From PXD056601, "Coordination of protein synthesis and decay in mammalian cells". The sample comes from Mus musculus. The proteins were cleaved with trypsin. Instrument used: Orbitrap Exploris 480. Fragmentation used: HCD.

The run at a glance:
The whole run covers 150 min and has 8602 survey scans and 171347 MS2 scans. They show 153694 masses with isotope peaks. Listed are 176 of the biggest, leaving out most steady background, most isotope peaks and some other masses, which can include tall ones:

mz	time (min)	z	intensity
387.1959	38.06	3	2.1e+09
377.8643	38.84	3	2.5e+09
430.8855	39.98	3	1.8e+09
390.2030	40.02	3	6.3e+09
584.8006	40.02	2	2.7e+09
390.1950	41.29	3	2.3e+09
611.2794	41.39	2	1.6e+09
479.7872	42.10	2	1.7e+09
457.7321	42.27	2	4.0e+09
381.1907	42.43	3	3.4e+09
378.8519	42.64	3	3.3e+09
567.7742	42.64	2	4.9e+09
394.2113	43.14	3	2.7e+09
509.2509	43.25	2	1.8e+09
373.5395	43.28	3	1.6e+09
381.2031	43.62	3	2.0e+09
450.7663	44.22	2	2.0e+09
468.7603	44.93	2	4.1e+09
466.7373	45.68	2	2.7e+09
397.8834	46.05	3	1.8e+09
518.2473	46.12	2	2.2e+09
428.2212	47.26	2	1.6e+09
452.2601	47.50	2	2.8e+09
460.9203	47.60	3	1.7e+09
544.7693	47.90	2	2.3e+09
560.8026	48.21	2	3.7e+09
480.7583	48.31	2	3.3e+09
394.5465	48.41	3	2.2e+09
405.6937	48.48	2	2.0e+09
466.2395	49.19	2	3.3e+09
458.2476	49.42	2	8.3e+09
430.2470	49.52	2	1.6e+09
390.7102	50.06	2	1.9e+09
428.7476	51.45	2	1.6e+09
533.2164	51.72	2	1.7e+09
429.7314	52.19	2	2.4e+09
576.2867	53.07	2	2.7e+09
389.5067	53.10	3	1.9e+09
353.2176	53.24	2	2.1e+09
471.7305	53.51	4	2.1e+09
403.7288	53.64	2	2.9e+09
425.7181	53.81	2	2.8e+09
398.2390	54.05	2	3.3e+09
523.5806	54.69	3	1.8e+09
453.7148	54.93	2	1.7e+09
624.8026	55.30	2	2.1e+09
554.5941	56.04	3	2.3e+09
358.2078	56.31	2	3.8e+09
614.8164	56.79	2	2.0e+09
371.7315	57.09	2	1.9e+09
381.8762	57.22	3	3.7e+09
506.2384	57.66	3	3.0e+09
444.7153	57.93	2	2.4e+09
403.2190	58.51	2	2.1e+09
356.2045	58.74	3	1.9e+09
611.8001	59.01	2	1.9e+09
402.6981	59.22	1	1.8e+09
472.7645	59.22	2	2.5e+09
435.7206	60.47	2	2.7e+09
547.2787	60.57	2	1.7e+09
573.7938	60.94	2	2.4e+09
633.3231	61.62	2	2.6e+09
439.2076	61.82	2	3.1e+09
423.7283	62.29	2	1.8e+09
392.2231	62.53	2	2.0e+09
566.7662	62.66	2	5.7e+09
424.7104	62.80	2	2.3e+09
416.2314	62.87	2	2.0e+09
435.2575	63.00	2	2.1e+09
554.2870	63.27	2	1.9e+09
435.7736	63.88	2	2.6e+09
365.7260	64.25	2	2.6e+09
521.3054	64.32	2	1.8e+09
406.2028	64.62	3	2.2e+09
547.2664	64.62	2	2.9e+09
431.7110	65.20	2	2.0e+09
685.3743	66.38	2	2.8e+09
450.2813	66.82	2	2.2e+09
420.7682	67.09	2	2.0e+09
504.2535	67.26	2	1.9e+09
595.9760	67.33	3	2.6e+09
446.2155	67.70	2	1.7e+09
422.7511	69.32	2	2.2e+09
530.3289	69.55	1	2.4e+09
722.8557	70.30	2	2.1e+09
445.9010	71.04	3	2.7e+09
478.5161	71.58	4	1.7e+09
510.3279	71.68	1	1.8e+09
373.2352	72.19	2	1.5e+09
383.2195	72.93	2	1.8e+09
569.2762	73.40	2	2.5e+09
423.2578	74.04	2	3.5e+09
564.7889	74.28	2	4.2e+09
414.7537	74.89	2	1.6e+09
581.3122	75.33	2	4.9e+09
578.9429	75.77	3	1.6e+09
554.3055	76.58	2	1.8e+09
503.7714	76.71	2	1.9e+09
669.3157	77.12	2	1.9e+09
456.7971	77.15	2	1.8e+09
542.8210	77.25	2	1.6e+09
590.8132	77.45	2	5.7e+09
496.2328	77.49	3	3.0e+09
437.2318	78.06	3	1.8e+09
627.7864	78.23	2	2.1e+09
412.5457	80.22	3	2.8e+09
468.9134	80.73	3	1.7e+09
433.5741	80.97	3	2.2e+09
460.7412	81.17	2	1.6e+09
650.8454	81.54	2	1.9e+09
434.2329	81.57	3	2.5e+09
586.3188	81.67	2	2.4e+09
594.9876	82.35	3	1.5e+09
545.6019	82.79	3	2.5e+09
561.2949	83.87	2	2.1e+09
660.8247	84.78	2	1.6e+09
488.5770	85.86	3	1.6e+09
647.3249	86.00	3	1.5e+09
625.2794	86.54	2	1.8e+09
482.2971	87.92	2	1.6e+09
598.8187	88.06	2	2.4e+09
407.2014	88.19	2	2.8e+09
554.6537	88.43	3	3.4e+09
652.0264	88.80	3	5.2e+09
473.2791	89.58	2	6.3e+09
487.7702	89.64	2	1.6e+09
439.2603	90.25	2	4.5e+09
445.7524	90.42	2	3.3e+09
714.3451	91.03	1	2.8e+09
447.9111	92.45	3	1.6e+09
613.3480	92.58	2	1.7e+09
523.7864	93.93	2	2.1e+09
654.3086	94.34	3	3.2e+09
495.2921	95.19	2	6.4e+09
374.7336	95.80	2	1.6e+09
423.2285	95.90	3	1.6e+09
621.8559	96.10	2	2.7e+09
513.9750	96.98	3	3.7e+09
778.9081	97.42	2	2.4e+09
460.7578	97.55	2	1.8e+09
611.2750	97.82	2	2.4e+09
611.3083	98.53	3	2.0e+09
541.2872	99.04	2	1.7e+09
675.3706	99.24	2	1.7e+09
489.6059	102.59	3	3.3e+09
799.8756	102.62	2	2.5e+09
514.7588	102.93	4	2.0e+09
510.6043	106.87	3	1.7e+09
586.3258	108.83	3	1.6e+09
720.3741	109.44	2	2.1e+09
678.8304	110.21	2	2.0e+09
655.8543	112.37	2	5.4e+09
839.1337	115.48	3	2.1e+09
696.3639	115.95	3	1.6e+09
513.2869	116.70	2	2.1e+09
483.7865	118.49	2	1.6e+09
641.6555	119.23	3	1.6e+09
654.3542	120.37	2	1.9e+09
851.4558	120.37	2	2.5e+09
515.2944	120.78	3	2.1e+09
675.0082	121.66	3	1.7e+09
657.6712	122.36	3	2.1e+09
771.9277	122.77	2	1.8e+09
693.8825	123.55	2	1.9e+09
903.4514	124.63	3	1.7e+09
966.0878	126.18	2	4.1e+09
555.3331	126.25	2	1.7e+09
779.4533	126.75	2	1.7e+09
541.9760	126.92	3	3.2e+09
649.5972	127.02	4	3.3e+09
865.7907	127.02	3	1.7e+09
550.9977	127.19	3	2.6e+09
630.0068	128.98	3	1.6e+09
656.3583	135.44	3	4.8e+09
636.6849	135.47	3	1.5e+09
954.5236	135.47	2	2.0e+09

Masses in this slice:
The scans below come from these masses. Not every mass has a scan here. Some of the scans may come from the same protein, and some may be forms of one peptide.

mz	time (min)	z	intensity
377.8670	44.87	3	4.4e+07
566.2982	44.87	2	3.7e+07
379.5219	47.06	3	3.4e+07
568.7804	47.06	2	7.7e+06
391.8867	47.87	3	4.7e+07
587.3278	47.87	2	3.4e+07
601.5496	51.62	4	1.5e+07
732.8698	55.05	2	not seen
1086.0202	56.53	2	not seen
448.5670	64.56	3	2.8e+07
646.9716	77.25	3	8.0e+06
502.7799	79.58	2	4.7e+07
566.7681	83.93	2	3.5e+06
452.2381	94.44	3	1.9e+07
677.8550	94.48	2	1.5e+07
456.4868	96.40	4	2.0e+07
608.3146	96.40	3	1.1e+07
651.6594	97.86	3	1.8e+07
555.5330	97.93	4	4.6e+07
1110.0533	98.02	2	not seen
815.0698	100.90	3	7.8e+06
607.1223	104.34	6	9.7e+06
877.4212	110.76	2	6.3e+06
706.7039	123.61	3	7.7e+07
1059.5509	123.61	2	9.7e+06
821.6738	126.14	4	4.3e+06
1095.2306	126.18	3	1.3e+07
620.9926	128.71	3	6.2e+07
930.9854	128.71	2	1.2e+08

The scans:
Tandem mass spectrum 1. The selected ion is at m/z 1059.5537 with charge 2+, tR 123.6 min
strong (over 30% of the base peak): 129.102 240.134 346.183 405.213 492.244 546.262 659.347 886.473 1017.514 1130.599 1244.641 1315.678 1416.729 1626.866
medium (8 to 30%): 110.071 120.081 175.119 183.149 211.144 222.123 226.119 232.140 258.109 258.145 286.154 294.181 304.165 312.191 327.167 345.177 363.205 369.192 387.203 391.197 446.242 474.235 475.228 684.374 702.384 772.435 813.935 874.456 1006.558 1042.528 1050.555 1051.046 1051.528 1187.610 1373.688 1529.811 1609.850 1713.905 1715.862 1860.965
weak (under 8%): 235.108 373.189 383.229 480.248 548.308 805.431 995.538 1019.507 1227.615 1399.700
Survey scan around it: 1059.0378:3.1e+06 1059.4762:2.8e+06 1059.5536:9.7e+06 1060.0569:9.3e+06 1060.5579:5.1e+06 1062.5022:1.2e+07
Candidate peptides: {"EKFSPLTANLMNLLAENGR": 0.99}
Ions assigned: imm(F) = 120.081, y1 = 175.119, int. PL-28 = 183.149, int. PL = 211.144, y2 = 232.140, int. FS = 235.108, b2-18 = 240.134, b2 = 258.145, int. PLT-18 = 294.181, int. PLT = 312.191, y3 = 346.183, int. KFS = 363.205, int. PLTA = 383.229, b3-18 = 387.203, b3 = 405.213, b4-18 = 474.235, y4 = 475.228, b4 = 492.244, y5 = 546.262, y6 = 659.347, b6-18 = 684.374, b6 = 702.384, y7 = 772.435, y15^2 = 813.935, y8 = 886.473, y9 = 1017.514, p-18^2 = 1050.555, p-17^2 = 1051.046, y10 = 1130.599, y11-17 = 1227.615, y11 = 1244.641, y12 = 1315.678, y13-17 = 1399.700, y13 = 1416.729, y14 = 1529.811, y15-17 = 1609.850, y15 = 1626.866, y16 = 1713.905, y17 = 1860.965

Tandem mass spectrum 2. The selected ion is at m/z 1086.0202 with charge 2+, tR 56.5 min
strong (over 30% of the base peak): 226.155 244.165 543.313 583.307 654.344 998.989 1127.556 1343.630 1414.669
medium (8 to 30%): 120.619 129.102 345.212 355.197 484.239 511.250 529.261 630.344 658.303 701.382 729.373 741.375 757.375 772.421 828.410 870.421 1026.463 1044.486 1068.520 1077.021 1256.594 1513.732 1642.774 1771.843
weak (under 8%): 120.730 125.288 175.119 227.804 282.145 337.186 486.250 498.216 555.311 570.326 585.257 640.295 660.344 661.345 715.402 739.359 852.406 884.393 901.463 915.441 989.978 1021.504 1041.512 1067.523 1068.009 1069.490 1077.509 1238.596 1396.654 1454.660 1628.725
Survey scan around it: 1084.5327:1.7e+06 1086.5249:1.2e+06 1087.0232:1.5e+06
Candidate peptides: {"SSPKEEVASEPEEAASPTTPK": 0.99}
Ions assigned: y1-18 = 129.102, y2-18 = 226.155, y2 = 244.165, int. PKE-18 = 337.186, y3 = 345.212, int. PKE = 355.197, int. PKEE = 484.239, int. PEEAA = 498.216, b5-18 = 511.250, b5 = 529.261, y5 = 543.313, int. PKEEV = 583.307, y6 = 630.344, b6-18 = 640.295, int. PKEEVA = 654.344, b6 = 658.303, y7 = 701.382, a7 = 729.373, b7-18 = 739.359, b7 = 757.375, y8 = 772.421, b8 = 828.410, y9 = 901.463, b9 = 915.441, y19-18^2 = 989.978, y19^2 = 998.989, b10-18 = 1026.463, b10 = 1044.486, p-18^2 = 1077.021, p-17^2 = 1077.509, y11 = 1127.556, y12-18 = 1238.596, y12 = 1256.594, y13 = 1343.630, y14-18 = 1396.654, y14 = 1414.669, y15 = 1513.732, b16 = 1628.725, y16 = 1642.774

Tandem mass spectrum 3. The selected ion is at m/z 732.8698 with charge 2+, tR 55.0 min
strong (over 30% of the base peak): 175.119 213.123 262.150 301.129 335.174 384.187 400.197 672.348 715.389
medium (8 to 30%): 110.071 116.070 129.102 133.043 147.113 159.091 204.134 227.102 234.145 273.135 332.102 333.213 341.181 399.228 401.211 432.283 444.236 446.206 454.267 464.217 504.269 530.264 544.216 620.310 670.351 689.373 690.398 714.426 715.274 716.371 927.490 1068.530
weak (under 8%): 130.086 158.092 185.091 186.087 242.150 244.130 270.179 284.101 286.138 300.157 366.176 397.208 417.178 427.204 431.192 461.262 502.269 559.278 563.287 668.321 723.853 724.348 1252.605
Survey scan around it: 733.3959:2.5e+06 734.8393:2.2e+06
Candidate peptides: {"GQVKQEPETAPSPP": 0.90}
Ions assigned: y1 = 116.070, a2 = 158.092, b2 = 186.087, y2 = 213.123, y3 = 300.157, y4 = 397.208, b6 = 670.351, b10 = 1068.530, b12 = 1252.605

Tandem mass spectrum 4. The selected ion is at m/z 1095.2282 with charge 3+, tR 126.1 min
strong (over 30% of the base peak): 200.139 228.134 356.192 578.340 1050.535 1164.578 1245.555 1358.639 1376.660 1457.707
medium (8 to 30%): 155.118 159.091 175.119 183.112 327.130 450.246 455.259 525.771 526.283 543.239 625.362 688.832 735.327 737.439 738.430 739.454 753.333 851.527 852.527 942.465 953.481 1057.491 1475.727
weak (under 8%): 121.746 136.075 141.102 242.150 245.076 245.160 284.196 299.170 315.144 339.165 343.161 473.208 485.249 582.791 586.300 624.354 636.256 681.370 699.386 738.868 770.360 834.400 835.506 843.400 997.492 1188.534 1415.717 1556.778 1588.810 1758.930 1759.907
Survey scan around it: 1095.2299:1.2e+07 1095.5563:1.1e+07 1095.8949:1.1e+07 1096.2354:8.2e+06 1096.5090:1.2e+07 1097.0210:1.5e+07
Candidate peptides: {"NIQVDEANLLTWQGLIVPDNPPYDKGAFR": 0.99}
Ions assigned: imm(Y) = 136.075, imm(W) = 159.091, y1 = 175.119, a2 = 200.139, b2 = 228.134, int. IQ = 242.150, int. DE = 245.076, int. GLI = 284.196, int. ANL = 299.170, int. WQ = 315.144, int. PDN = 327.130, b3-17 = 339.165, int. QVD = 343.161, b3 = 356.192, y4 = 450.246, b4 = 455.259, int. WQGL = 485.249, y9^2 = 525.771, y5 = 578.340, y10^2 = 582.791, y12^2 = 688.832, b7-17 = 753.333, b7 = 770.360, y8 = 953.481, b9 = 997.492, y9 = 1050.535, y10 = 1164.578, y12-18 = 1358.639, y12 = 1376.660, y13-18 = 1457.707, y13 = 1475.727, y14 = 1588.810

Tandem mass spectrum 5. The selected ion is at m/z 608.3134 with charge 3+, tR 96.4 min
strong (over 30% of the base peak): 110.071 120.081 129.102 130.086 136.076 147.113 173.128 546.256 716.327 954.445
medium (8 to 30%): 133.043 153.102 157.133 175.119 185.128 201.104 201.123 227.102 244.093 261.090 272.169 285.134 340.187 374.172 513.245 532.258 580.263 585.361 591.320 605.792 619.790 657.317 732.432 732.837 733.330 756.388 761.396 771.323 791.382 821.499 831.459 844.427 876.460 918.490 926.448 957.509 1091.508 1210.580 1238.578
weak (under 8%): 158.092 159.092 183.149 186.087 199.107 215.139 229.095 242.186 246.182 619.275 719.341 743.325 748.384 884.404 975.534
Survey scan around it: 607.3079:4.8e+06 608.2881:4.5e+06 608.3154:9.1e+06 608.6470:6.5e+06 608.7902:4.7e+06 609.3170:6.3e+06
Candidate peptides: {"VREWYGYHFPELVK": 0.99}
Ions assigned: imm(H) = 110.071, b2-17^2 = 120.081, y1-18 = 129.102, y1-17 = 130.086, imm(Y) = 136.076, y1 = 147.113, imm(W) = 159.092, int. PE-28 = 199.107, int. PE = 227.102, y2 = 246.182, int. HF = 285.134, int. PEL = 340.187, int. FPE = 374.172, b8^2 = 546.256, y5 = 585.361, b9^2 = 619.790, y6 = 732.432, b11^2 = 732.837, b6 = 791.382, a7 = 926.448, b7 = 954.445, b8 = 1091.508, a9 = 1210.580, b9 = 1238.578

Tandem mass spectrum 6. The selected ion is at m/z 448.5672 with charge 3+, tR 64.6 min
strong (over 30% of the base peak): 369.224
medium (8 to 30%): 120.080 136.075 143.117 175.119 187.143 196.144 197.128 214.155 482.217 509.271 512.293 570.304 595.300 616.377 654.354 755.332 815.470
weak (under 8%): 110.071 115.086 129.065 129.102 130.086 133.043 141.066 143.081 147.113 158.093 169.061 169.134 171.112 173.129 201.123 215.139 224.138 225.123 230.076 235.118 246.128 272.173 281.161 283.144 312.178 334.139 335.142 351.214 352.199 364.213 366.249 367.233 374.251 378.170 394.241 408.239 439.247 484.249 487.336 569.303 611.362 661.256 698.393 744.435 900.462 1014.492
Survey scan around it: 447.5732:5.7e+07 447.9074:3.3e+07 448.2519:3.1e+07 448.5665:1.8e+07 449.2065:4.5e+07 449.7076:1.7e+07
Candidate peptides: {"ANDDIAQEIAKR": 0.90}
Ions assigned: a2 = 158.093, b2-17 = 169.061, y1 = 175.119, y6-17^2 = 364.213, y3 = 374.251, y7^2 = 408.239, y4 = 487.336, y5 = 616.377, y6 = 744.435, y7 = 815.470

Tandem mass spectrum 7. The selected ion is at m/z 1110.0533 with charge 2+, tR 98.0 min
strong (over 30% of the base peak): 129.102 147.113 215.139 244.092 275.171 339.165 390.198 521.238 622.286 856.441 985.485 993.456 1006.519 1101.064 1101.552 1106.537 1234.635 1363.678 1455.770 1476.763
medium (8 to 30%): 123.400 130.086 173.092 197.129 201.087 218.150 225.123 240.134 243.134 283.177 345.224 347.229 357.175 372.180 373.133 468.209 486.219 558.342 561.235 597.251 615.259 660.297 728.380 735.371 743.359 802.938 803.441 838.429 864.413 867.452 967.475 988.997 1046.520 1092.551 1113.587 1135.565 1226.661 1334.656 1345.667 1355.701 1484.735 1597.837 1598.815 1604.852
Candidate peptides: {"ELNEEKLEKLEEITMDGAK": 0.99}
Ions assigned: y1-18 = 129.102, y1-17 = 130.086, y1 = 147.113, a2 = 215.139, y2 = 218.150, b2-18 = 225.123, b2 = 243.134, int. NE = 244.092, y3 = 275.171, b3-18 = 339.165, b3 = 357.175, int. NEE = 373.133, y4 = 390.198, b4-18 = 468.209, b4 = 486.219, y5 = 521.238, b5-18 = 597.251, b5 = 615.259, y6 = 622.286, y7 = 735.371, b6 = 743.359, y14^2 = 802.938, y14^2 M+1 = 803.441, b7-18 = 838.429, b7 = 856.441, y8 = 864.413, y15^2 = 867.452, b8-18 = 967.475, b8 = 985.485, y17^2 = 988.997, y9 = 993.456, p-18^2 = 1101.064, p-17^2 = 1101.552, y10 = 1106.537, b9 = 1113.587, b10 = 1226.661, y11 = 1234.635, y12-18 = 1345.667, b11 = 1355.701, y12 = 1363.678, y13 = 1476.763, b12 = 1484.735, b13 = 1597.837, y14 = 1604.852

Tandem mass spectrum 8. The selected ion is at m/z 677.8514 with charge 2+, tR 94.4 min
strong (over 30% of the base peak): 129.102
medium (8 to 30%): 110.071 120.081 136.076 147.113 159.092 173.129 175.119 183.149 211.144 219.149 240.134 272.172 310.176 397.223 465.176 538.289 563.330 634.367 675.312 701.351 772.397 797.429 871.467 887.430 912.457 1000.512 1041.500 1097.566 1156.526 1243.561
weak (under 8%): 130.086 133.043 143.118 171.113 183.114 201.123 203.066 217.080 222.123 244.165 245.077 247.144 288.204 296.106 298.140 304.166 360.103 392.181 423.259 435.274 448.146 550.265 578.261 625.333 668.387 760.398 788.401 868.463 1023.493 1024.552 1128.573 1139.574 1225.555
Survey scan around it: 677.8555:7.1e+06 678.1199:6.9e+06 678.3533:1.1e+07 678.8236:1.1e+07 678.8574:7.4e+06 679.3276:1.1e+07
Candidate peptides: {"EKPLWYDIYK": 0.90}
Ions assigned: y1-18 = 129.102, y1-17 = 130.086, imm(Y) = 136.076, y1 = 147.113, imm(W) = 159.092, b2-18 = 240.134, y2 = 310.176, int. YDI = 392.181, int. PLW = 397.223, y3 = 423.259, int. WYD = 465.176, y4 = 538.289, int. LWYD = 578.261, int. PLWYD = 675.312, y5 = 701.351, int. PLWYDI = 788.401, y6 = 887.430, y7 = 1000.512, y8 = 1097.566
Likely co-fragmented peptide: LSDEDYAQFIR, charge 2, m/z 678.82; its peaks: y1 = 175.119, b2 = 201.123, y2 = 288.204, y3 = 435.274, y4 = 563.330, y5 = 634.367, y6 = 797.429, y7 = 912.457, y8 = 1041.500, y9 = 1156.526, y10 = 1243.561

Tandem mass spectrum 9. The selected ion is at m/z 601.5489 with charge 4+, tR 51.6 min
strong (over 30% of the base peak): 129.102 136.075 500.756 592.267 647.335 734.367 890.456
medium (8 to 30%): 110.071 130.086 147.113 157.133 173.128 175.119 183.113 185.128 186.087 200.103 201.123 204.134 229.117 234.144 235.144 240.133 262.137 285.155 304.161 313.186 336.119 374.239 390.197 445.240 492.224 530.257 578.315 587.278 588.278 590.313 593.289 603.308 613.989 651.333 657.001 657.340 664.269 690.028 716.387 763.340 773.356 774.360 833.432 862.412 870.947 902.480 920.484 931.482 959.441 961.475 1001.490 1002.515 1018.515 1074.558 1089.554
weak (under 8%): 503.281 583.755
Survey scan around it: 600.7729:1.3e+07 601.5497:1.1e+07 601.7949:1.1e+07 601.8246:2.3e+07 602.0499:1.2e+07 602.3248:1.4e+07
Candidate peptides: {"DGYVEVSGKHEEKQQEGGIVSK": 0.90}
Ions assigned: imm(H) = 110.071, y1-18 = 129.102, y1-17 = 130.086, imm(Y) = 136.075, y1 = 147.113, y2 = 234.144, b3 = 336.119, b11-18^2 = 592.267, y17^3 = 613.989, y18^3 = 657.001, y12-18^2 = 657.340, y19^3 = 690.028, y16^2 = 870.947, y17^2 = 920.484
Likely co-fragmented peptide: IAQGVSGSIQDK, charge 2, m/z 601.82; its peaks: b2 = 185.128, y2 = 262.137, b3 = 313.186, y3 = 390.197, y4 = 503.281, y5 = 590.313, y6 = 647.335, y7 = 734.367, y8 = 833.432, y9 = 890.456, y10 = 1018.515, y11 = 1089.554

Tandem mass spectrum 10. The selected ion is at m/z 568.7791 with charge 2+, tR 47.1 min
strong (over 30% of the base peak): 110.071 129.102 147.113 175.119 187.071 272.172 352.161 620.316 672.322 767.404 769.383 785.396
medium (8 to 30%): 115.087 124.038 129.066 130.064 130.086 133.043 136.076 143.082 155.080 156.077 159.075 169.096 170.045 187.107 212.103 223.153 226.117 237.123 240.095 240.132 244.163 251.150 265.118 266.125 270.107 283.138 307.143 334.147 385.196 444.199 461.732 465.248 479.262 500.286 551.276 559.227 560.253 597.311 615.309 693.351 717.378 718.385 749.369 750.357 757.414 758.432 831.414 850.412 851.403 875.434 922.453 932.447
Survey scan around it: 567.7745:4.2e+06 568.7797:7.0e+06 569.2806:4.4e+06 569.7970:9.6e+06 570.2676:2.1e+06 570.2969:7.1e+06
Candidate peptides: {"DVHLIDHC[Carbamidomethyl]K": 0.99}
Ions assigned: imm(H) = 110.071, y1-18 = 129.102, y1-17 = 130.086, imm(C(cam)) = 133.043, y1 = 147.113, a2 = 187.107, y2 = 307.143, b3-18 = 334.147, b3 = 352.161, y3 = 444.199, y7^2 = 461.732, b4 = 465.248, int. HLID = 479.262, y4 = 559.227, y5 = 672.322, b6 = 693.351, y6 = 785.396, y7 = 922.453

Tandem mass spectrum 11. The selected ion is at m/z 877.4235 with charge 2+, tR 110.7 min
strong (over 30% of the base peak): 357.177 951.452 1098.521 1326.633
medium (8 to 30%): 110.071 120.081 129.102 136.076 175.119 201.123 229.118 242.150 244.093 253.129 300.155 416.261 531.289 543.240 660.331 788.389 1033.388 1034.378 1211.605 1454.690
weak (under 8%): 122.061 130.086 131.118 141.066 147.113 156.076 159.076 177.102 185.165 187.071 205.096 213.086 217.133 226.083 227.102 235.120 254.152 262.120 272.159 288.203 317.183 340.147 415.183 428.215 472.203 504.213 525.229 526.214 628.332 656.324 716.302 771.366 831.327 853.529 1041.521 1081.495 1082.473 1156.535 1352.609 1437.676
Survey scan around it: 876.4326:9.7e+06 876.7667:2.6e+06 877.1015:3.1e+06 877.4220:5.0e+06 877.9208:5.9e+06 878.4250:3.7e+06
Candidate peptides: {"ADIQDIFYQEDQIR": 0.99}
Ions assigned: imm(F) = 120.081, imm(Y) = 136.076, a2 = 159.076, y1 = 175.119, b2 = 187.071, int. DI-28 = 201.123, int. DI = 229.118, int. IQ = 242.150, int. QD = 244.093, a3 = 272.159, y2 = 288.203, b3 = 300.155, int. DIQ = 357.177, y3 = 416.261, b4 = 428.215, int. DIQD = 472.203, b5-18 = 525.229, b5-17 = 526.214, y4 = 531.289, b5 = 543.240, a6 = 628.332, b6 = 656.324, y5 = 660.331, y6-17 = 771.366, y6 = 788.389, y7 = 951.452, y8-17 = 1081.495, y8 = 1098.521, y9 = 1211.605, y10 = 1326.633, y11-17 = 1437.676, y11 = 1454.690
Likely co-fragmented peptide: MRSEPDDSDPFSFDGPEIMGC[Carbamidomethyl]TGC[Carbamidomethyl]QIDWKK, charge 4, m/z 877.12; its peaks: y1 = 147.113, b6 = 716.302, b7 = 831.327, b9 = 1033.388, y11 = 1352.609

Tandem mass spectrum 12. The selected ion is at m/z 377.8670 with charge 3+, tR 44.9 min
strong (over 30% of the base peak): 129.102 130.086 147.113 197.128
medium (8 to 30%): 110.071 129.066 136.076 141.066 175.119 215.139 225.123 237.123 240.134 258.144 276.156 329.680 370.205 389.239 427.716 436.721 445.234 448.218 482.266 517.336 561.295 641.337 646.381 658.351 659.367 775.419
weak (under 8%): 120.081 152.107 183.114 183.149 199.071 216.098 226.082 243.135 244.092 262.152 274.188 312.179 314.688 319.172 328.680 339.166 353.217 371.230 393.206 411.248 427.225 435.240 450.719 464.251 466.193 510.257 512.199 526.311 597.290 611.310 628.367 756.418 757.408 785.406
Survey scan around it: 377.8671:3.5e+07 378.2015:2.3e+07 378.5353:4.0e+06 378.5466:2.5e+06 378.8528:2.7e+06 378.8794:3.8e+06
Relative to scan 7, the neutral mass is about 1087.51 Da lighter. Shared peaks include that scan's b2 and y1. Shifted by that mass, divided by the ion's charge: scan 7's y14 to 517.336 (y4 here), y17^2 to 445.234 (y7^2 here).
Candidate peptides: {"ELNEEKLEK": 0.99}
Ions assigned: y1-18 = 129.102, y1-17 = 130.086, y1 = 147.113, a2 = 215.139, b2-18 = 225.123, b2 = 243.135, y2-18 = 258.144, y2 = 276.156, y5-18^2 = 314.688, b3-18 = 339.166, y3-18 = 371.230, y3 = 389.239, y7-17^2 = 436.721, y7^2 = 445.234, y4 = 517.336, y5-18 = 628.367, y5 = 646.381, y6-18 = 757.408, y6 = 775.419

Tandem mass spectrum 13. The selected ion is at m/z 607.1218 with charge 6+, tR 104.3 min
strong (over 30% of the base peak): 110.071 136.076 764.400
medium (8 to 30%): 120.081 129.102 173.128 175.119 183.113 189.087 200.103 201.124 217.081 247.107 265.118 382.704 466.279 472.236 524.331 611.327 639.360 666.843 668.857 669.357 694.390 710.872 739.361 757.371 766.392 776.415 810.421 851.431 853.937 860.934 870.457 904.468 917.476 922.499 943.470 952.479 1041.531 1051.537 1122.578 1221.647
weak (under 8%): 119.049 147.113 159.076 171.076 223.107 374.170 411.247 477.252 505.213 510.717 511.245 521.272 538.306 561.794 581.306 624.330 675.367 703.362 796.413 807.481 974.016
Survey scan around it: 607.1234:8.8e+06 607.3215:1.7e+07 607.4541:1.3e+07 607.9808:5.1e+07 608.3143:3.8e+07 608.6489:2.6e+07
Candidate peptides: {"EYYSEADASHC[Carbamidomethyl]IHQILESVNHIHQHDIVHR": 0.90}
Ions assigned: imm(H) = 110.071, imm(Y) = 136.076, y1 = 175.119, a2 = 265.118, y3 = 411.247, y8^2 = 521.272, y4 = 524.331, y5 = 639.360, y11^2 = 703.362, y6 = 776.415, y13^2 = 796.413, y14^2 = 860.934, y7 = 904.468, y15^2 = 917.476, y16^2 = 974.016, y8 = 1041.531
Likely co-fragmented peptide: LSAQAQVAEDILDKYR, charge 3, m/z 607.32; its peaks: b2 = 201.124, y3 = 466.279, y4 = 581.306, y5 = 694.390, y7 = 922.499, y8 = 1051.537, y9 = 1122.578, y10 = 1221.647

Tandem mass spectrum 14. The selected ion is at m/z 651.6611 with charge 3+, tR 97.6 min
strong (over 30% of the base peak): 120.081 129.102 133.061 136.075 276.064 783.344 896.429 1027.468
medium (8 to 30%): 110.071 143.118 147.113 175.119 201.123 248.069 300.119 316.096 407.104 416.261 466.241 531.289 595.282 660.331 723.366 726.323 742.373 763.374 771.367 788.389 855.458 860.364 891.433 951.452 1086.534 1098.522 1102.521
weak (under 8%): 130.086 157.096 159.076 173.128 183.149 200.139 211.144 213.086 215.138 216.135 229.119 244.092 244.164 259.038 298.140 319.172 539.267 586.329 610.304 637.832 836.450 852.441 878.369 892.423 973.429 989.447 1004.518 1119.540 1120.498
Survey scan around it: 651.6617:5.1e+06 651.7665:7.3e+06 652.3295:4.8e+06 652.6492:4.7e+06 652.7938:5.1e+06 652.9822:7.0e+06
Against scan 11, the neutral mass is about 199.13 Da heavier. Recurring here: scan 11's y1, y3, y4, y5, y6, y7 and y8. Shifted by that mass: scan 11's b5 to 742.373 (b7 here), b6 to 855.458 (b8 here).
Candidate peptides: {"AKADIQDIFYQEDQIR": 0.99}
Ions assigned: imm(F) = 120.081, imm(Y) = 136.075, y1 = 175.119, b2 = 200.139, y3 = 416.261, y4 = 531.289, y5 = 660.331, b7 = 742.373, y6-17 = 771.367, y6 = 788.389, b8 = 855.458, y7 = 951.452, y8 = 1098.522
Likely co-fragmented peptide: DC[Carbamidomethyl]MLGMEFSGR, charge 2, m/z 651.77; its peaks: b2 = 276.064, y3 = 319.172, b3 = 407.104, y4 = 466.241, y5 = 595.282, y6 = 726.323, y7 = 783.344, y8 = 896.429, y9 = 1027.468

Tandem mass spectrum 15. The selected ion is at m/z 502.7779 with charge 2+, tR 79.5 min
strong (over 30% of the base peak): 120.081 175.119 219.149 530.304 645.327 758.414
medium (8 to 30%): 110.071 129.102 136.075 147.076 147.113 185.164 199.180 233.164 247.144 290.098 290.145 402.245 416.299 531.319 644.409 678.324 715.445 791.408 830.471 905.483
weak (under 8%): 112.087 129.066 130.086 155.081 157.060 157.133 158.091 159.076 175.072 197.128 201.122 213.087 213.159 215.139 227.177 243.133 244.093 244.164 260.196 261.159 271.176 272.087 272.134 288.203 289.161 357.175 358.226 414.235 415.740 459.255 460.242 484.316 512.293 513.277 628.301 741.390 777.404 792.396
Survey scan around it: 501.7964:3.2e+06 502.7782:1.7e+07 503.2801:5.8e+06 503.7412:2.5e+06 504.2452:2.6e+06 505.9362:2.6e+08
Candidate peptides: {"VFLDQINR": 0.99}
Ions assigned: imm(R-17) = 112.087, imm(F) = 120.081, y1-17 = 158.091, y1 = 175.119, a2 = 219.149, int. FL-28 = 233.164, int. DQ = 244.093, b2 = 247.144, int. FL = 261.159, y2-17 = 272.134, y2 = 289.161, int. LDQ = 357.175, y3 = 402.245, y4-18 = 512.293, y4-17 = 513.277, y4 = 530.304, y5-17 = 628.301, y5 = 645.327, y6-17 = 741.390, y6 = 758.414, y7 = 905.483

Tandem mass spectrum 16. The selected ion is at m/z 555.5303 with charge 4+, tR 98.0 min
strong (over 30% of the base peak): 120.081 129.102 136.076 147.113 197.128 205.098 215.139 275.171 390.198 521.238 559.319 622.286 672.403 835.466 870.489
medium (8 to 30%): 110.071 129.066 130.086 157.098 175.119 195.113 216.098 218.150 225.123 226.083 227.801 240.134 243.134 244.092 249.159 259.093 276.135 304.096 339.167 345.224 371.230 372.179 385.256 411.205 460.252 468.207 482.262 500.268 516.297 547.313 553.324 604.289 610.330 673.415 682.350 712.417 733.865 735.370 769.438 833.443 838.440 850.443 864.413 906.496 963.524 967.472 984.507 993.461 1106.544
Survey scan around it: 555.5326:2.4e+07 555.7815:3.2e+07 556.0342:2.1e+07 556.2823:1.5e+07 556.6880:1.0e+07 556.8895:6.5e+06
Same neutral mass as scan 7, at another charge and at about the same time. Shared peaks include that scan's y3, y4, y5, y6, y7, y8, y9 and y10.
Candidate peptides: {"ELNEEKLEKLEEITMDGAK": 0.99}
Ions assigned: int. GA = 129.066, y1-18 = 129.102, y1-17 = 130.086, y1 = 147.113, a2 = 215.139, int. NE-28 = 216.098, y2 = 218.150, b2-18 = 225.123, int. NE-18 = 226.083, b2 = 243.134, int. NE = 244.092, int. EE = 259.093, y3 = 275.171, int. MDG = 304.096, b3-18 = 339.167, int. EKL = 371.230, b6^2 = 372.179, y4 = 390.198, b4-18 = 468.207, int. EEKL = 500.268, y5 = 521.238, y6 = 622.286, b12-18^2 = 733.865, y7 = 735.370, y8 = 864.413, b8-18 = 967.472, y9 = 993.461, y10 = 1106.544

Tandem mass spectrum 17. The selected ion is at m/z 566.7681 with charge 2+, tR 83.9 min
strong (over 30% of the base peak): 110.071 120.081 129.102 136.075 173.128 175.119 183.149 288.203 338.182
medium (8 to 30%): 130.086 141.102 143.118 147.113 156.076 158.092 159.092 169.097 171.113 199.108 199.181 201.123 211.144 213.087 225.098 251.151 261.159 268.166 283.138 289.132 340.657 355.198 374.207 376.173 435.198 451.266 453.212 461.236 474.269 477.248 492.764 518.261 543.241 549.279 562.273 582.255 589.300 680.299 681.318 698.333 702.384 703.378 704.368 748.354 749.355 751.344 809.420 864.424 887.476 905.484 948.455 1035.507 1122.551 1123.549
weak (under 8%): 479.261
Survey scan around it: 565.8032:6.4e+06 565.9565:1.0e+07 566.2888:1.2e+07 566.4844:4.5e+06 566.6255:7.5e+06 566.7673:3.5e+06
Candidate peptides: unassigned
Part of the spectrum fits: SLPIYSPEKVEDYR, charge 3, m/z 565.96; its peaks: y1 = 175.119, b2 = 201.123, y2 = 338.182, y3 = 453.212, y4 = 582.255, y5 = 681.318, y6 = 809.420, y8 = 1035.507

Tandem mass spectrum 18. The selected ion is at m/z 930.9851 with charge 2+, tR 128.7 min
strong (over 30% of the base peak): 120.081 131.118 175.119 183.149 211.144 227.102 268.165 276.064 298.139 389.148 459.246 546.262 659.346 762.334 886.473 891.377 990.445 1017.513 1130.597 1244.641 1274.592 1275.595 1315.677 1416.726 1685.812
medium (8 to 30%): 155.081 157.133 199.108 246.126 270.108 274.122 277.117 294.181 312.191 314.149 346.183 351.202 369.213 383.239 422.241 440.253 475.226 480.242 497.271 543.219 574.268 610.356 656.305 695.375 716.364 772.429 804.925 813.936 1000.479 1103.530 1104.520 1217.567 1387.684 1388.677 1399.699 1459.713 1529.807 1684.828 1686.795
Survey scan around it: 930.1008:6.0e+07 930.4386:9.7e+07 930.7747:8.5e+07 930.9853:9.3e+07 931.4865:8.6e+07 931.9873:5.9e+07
Compared with scan 1, this peptide measures about 257.14 Da lighter. Shared peaks include that scan's y8, y9, y10, y11, y12, y13, y14 and y15^2.
Candidate peptides: {"FSPLTANLMNLLAENGR": 0.99}
Ions assigned: imm(F) = 120.081, y1 = 175.119, int. PLT-18 = 294.181, int. PLT = 312.191, b3-18 = 314.149, y3 = 346.183, y4 = 475.226, int. PLTAN = 497.271, y5 = 546.262, int. PLTANL = 610.356, y6 = 659.346, y7 = 772.429, y15-18^2 = 804.925, y15^2 = 813.936, y8 = 886.473, y9-17 = 1000.479, y9 = 1017.513, y10 = 1130.597, y11 = 1244.641, y12 = 1315.677, y13-17 = 1399.699, y13 = 1416.726, y14 = 1529.807
Likely co-fragmented peptide: IC[Carbamidomethyl]DPGLTAFEPEALGNLVEGMDFHR, charge 3, m/z 930.10; its peaks: b2 = 274.122, b3 = 389.148, y3 = 459.246, b5 = 543.219, y4 = 574.268, b6 = 656.305, y6 = 762.334, y7 = 891.377, y8 = 990.445, y9 = 1103.530, y10 = 1217.567, y11 = 1274.592, y12 = 1387.684

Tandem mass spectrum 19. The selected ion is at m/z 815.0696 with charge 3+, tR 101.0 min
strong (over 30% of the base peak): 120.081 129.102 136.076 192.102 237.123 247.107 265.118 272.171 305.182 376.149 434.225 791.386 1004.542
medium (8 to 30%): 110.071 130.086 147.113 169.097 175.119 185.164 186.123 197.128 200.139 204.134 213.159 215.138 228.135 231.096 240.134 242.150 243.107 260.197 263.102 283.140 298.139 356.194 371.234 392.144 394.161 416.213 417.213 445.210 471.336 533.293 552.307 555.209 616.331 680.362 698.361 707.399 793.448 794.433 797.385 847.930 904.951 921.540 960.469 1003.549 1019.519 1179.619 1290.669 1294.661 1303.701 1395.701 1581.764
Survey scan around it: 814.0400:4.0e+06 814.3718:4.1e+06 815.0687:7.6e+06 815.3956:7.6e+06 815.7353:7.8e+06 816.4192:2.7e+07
Candidate peptides: {"YTELQNLGETDEEKLFVETGK": 0.99}
Ions assigned: imm(F) = 120.081, y1-18 = 129.102, y1-17 = 130.086, imm(Y) = 136.076, y1 = 147.113, y2-18 = 186.123, int. NL-28 = 200.139, y2 = 204.134, int. NL = 228.135, int. TE = 231.096, a2 = 237.123, int. LQ = 242.150, int. QN = 243.107, b2-18 = 247.107, b2 = 265.118, y3 = 305.182, int. LQN = 356.194, b3-18 = 376.149, b3 = 394.161, y4-18 = 416.213, y4 = 434.225, y5 = 533.293, y6 = 680.362, y12^2 = 698.361, y14^2 = 791.386, y7 = 793.448, y15^2 = 847.930, y16^2 = 904.951, y8 = 921.540, y17-17^2 = 960.469, y10 = 1179.619, y11 = 1294.661, y12 = 1395.701, y14 = 1581.764

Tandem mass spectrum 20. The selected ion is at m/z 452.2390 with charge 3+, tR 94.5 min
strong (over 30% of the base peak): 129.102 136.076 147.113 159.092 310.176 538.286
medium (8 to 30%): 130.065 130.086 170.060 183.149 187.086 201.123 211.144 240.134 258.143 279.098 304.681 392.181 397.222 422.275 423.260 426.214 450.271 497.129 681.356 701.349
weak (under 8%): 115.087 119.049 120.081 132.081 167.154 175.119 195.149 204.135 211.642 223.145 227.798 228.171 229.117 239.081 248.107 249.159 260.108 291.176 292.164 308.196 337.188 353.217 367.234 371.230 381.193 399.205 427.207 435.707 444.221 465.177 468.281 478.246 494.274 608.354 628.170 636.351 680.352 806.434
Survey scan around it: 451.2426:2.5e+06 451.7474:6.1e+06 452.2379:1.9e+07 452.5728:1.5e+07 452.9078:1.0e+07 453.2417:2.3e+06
The same neutral mass as scan 8, at another charge and at about the same time. Recurring here: that scan's y1, y2, y3, y4 and y5.
Candidate peptides: {"EKPLWYDIYK": 0.99}
Ions assigned: y1-18 = 129.102, y1-17 = 130.086, imm(Y) = 136.076, y1 = 147.113, imm(W) = 159.092, int. PL-28 = 183.149, int. DI-28 = 201.123, int. PL = 211.144, int. DI = 229.117, b2-18 = 240.134, b2 = 258.143, int. YD = 279.098, y2-18 = 292.164, y2 = 310.176, b3-18 = 337.188, int. YDI = 392.181, int. PLW = 397.222, y3 = 423.260, y6-17^2 = 435.707, y6^2 = 444.221, b4-18 = 450.271, int. WYD = 465.177, b4 = 468.281, y4 = 538.286, b5-18 = 636.351, y5 = 701.349

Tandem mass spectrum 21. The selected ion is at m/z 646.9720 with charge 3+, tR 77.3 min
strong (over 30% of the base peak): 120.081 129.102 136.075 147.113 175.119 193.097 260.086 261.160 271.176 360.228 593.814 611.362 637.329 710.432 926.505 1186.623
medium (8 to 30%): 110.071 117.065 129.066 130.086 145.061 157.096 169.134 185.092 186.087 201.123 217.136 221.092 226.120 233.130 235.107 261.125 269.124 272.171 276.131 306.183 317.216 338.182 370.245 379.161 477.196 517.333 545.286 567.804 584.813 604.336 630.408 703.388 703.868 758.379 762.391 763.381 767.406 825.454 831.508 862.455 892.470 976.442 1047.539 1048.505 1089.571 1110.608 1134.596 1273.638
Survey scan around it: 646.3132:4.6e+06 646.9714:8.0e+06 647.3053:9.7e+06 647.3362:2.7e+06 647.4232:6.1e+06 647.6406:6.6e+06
Candidate peptides: {"SGDFQMSPYTDVPKNPR": 0.99}
Ions assigned: a2 = 117.065, imm(F) = 120.081, imm(Y) = 136.075, b2 = 145.061, int. SP-28 = 157.096, y1 = 175.119, int. SP = 185.092, int. PY-28 = 233.130, b3 = 260.086, int. PY = 261.125, y2 = 272.171, y5^2 = 306.183, int. PYTD = 477.196, y9^2 = 545.286, y10-18^2 = 584.813, y10^2 = 593.814, y5 = 611.362, y11^2 = 637.329, y6 = 710.432, y7 = 825.454, y8 = 926.505, y9 = 1089.571, y10 = 1186.623, y11 = 1273.638

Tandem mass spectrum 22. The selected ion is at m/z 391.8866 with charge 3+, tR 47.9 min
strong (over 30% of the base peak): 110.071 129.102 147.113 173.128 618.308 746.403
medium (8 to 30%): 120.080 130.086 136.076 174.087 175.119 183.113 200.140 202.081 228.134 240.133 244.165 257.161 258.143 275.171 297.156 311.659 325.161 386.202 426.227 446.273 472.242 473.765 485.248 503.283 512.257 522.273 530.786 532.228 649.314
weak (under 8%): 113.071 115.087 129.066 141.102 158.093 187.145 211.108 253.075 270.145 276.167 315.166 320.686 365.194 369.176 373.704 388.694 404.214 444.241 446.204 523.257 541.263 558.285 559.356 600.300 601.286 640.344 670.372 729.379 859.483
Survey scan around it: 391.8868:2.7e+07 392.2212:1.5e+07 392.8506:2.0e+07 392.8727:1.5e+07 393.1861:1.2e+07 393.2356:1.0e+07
Candidate peptides: {"LNSIKDVEQK": 0.99}
Ions assigned: y1-18 = 129.102, y1-17 = 130.086, y1 = 147.113, a2 = 200.140, b2-17 = 211.108, b2 = 228.134, y2-18 = 257.161, y2-17 = 258.143, y2 = 275.171, b3-18 = 297.156, b3 = 315.166, y6-17^2 = 365.194, y6^2 = 373.704, y3-18 = 386.202, y3 = 404.214, int. KDVE = 472.242, y8^2 = 473.765, y4 = 503.283, y9-17^2 = 522.273, y9^2 = 530.786, y5-18 = 600.300, y5-17 = 601.286, y5 = 618.308, y6-17 = 729.379, y6 = 746.403, y7 = 859.483

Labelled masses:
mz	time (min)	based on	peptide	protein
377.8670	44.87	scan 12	ELNEEKLEK	Nop56
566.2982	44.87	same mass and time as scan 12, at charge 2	ELNEEKLEK	Nop56
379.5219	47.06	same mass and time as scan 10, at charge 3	DVHLIDHC[Carbamidomethyl]K	Poglut1
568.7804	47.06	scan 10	DVHLIDHC[Carbamidomethyl]K	Poglut1
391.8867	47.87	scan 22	LNSIKDVEQK	Abce1
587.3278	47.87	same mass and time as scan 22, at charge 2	LNSIKDVEQK	Abce1
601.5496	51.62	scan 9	DGYVEVSGKHEEKQQEGGIVSK	Hspb8
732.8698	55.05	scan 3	GQVKQEPETAPSPP	Mrps23
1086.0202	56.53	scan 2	SSPKEEVASEPEEAASPTTPK	Nop56
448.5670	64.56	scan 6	ANDDIAQEIAKR	Poglut1
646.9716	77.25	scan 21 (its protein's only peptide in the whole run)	SGDFQMSPYTDVPKNPR	Heg1 (rests on one peptide)
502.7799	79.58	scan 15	VFLDQINR	Poglut1
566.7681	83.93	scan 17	unknown	-
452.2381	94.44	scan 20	EKPLWYDIYK	Mrps23
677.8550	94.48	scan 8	EKPLWYDIYK	Mrps23
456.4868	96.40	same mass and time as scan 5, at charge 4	VREWYGYHFPELVK	Nop56
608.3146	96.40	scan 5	VREWYGYHFPELVK	Nop56
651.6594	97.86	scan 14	AKADIQDIFYQEDQIR	Mrps23
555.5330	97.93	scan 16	ELNEEKLEKLEEITMDGAK	Nop56
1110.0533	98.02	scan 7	ELNEEKLEKLEEITMDGAK	Nop56
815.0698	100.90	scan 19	YTELQNLGETDEEKLFVETGK	Mrps23
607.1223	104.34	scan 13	EYYSEADASHC[Carbamidomethyl]IHQILESVNHIHQHDIVHR	Camk2g
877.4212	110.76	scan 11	ADIQDIFYQEDQIR	Mrps23
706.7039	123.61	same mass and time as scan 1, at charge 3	EKFSPLTANLMNLLAENGR	Atp5po
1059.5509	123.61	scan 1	EKFSPLTANLMNLLAENGR	Atp5po
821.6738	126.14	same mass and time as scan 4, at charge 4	NIQVDEANLLTWQGLIVPDNPPYDKGAFR	Ube2l3
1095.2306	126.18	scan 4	NIQVDEANLLTWQGLIVPDNPPYDKGAFR	Ube2l3
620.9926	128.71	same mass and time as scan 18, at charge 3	FSPLTANLMNLLAENGR	Atp5po
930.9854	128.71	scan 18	FSPLTANLMNLLAENGR	Atp5po

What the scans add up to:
- Scans 1 and 18: 2 peptides of ATP synthase peripheral stalk subunit OSCP, mitochondrial (Atp5po, Q9DB20). These scans cover residues 99-117 of its 213 residues.
- Scans 2, 5, 7, 12 and 16: 4 peptides of Nucleolar protein 56 (Nop56, Q9D6Z1). These scans cover residues 189-202, 222-240 and 528-548 of its 580 residues.
- Scans 3, 8, 11, 14, 19 and 20: 5 peptides of Small ribosomal subunit protein mS23 (Mrps23, Q8VE22). These scans cover residues 27-36, 56-71, 103-123 and 164-177 of its 177 residues.
- Scans 6, 10 and 15: 3 peptides of Protein O-glucosyltransferase 1 (Poglut1, Q8BYB9). These scans cover residues 34-41, 256-264 and 330-341 of its 392 residues.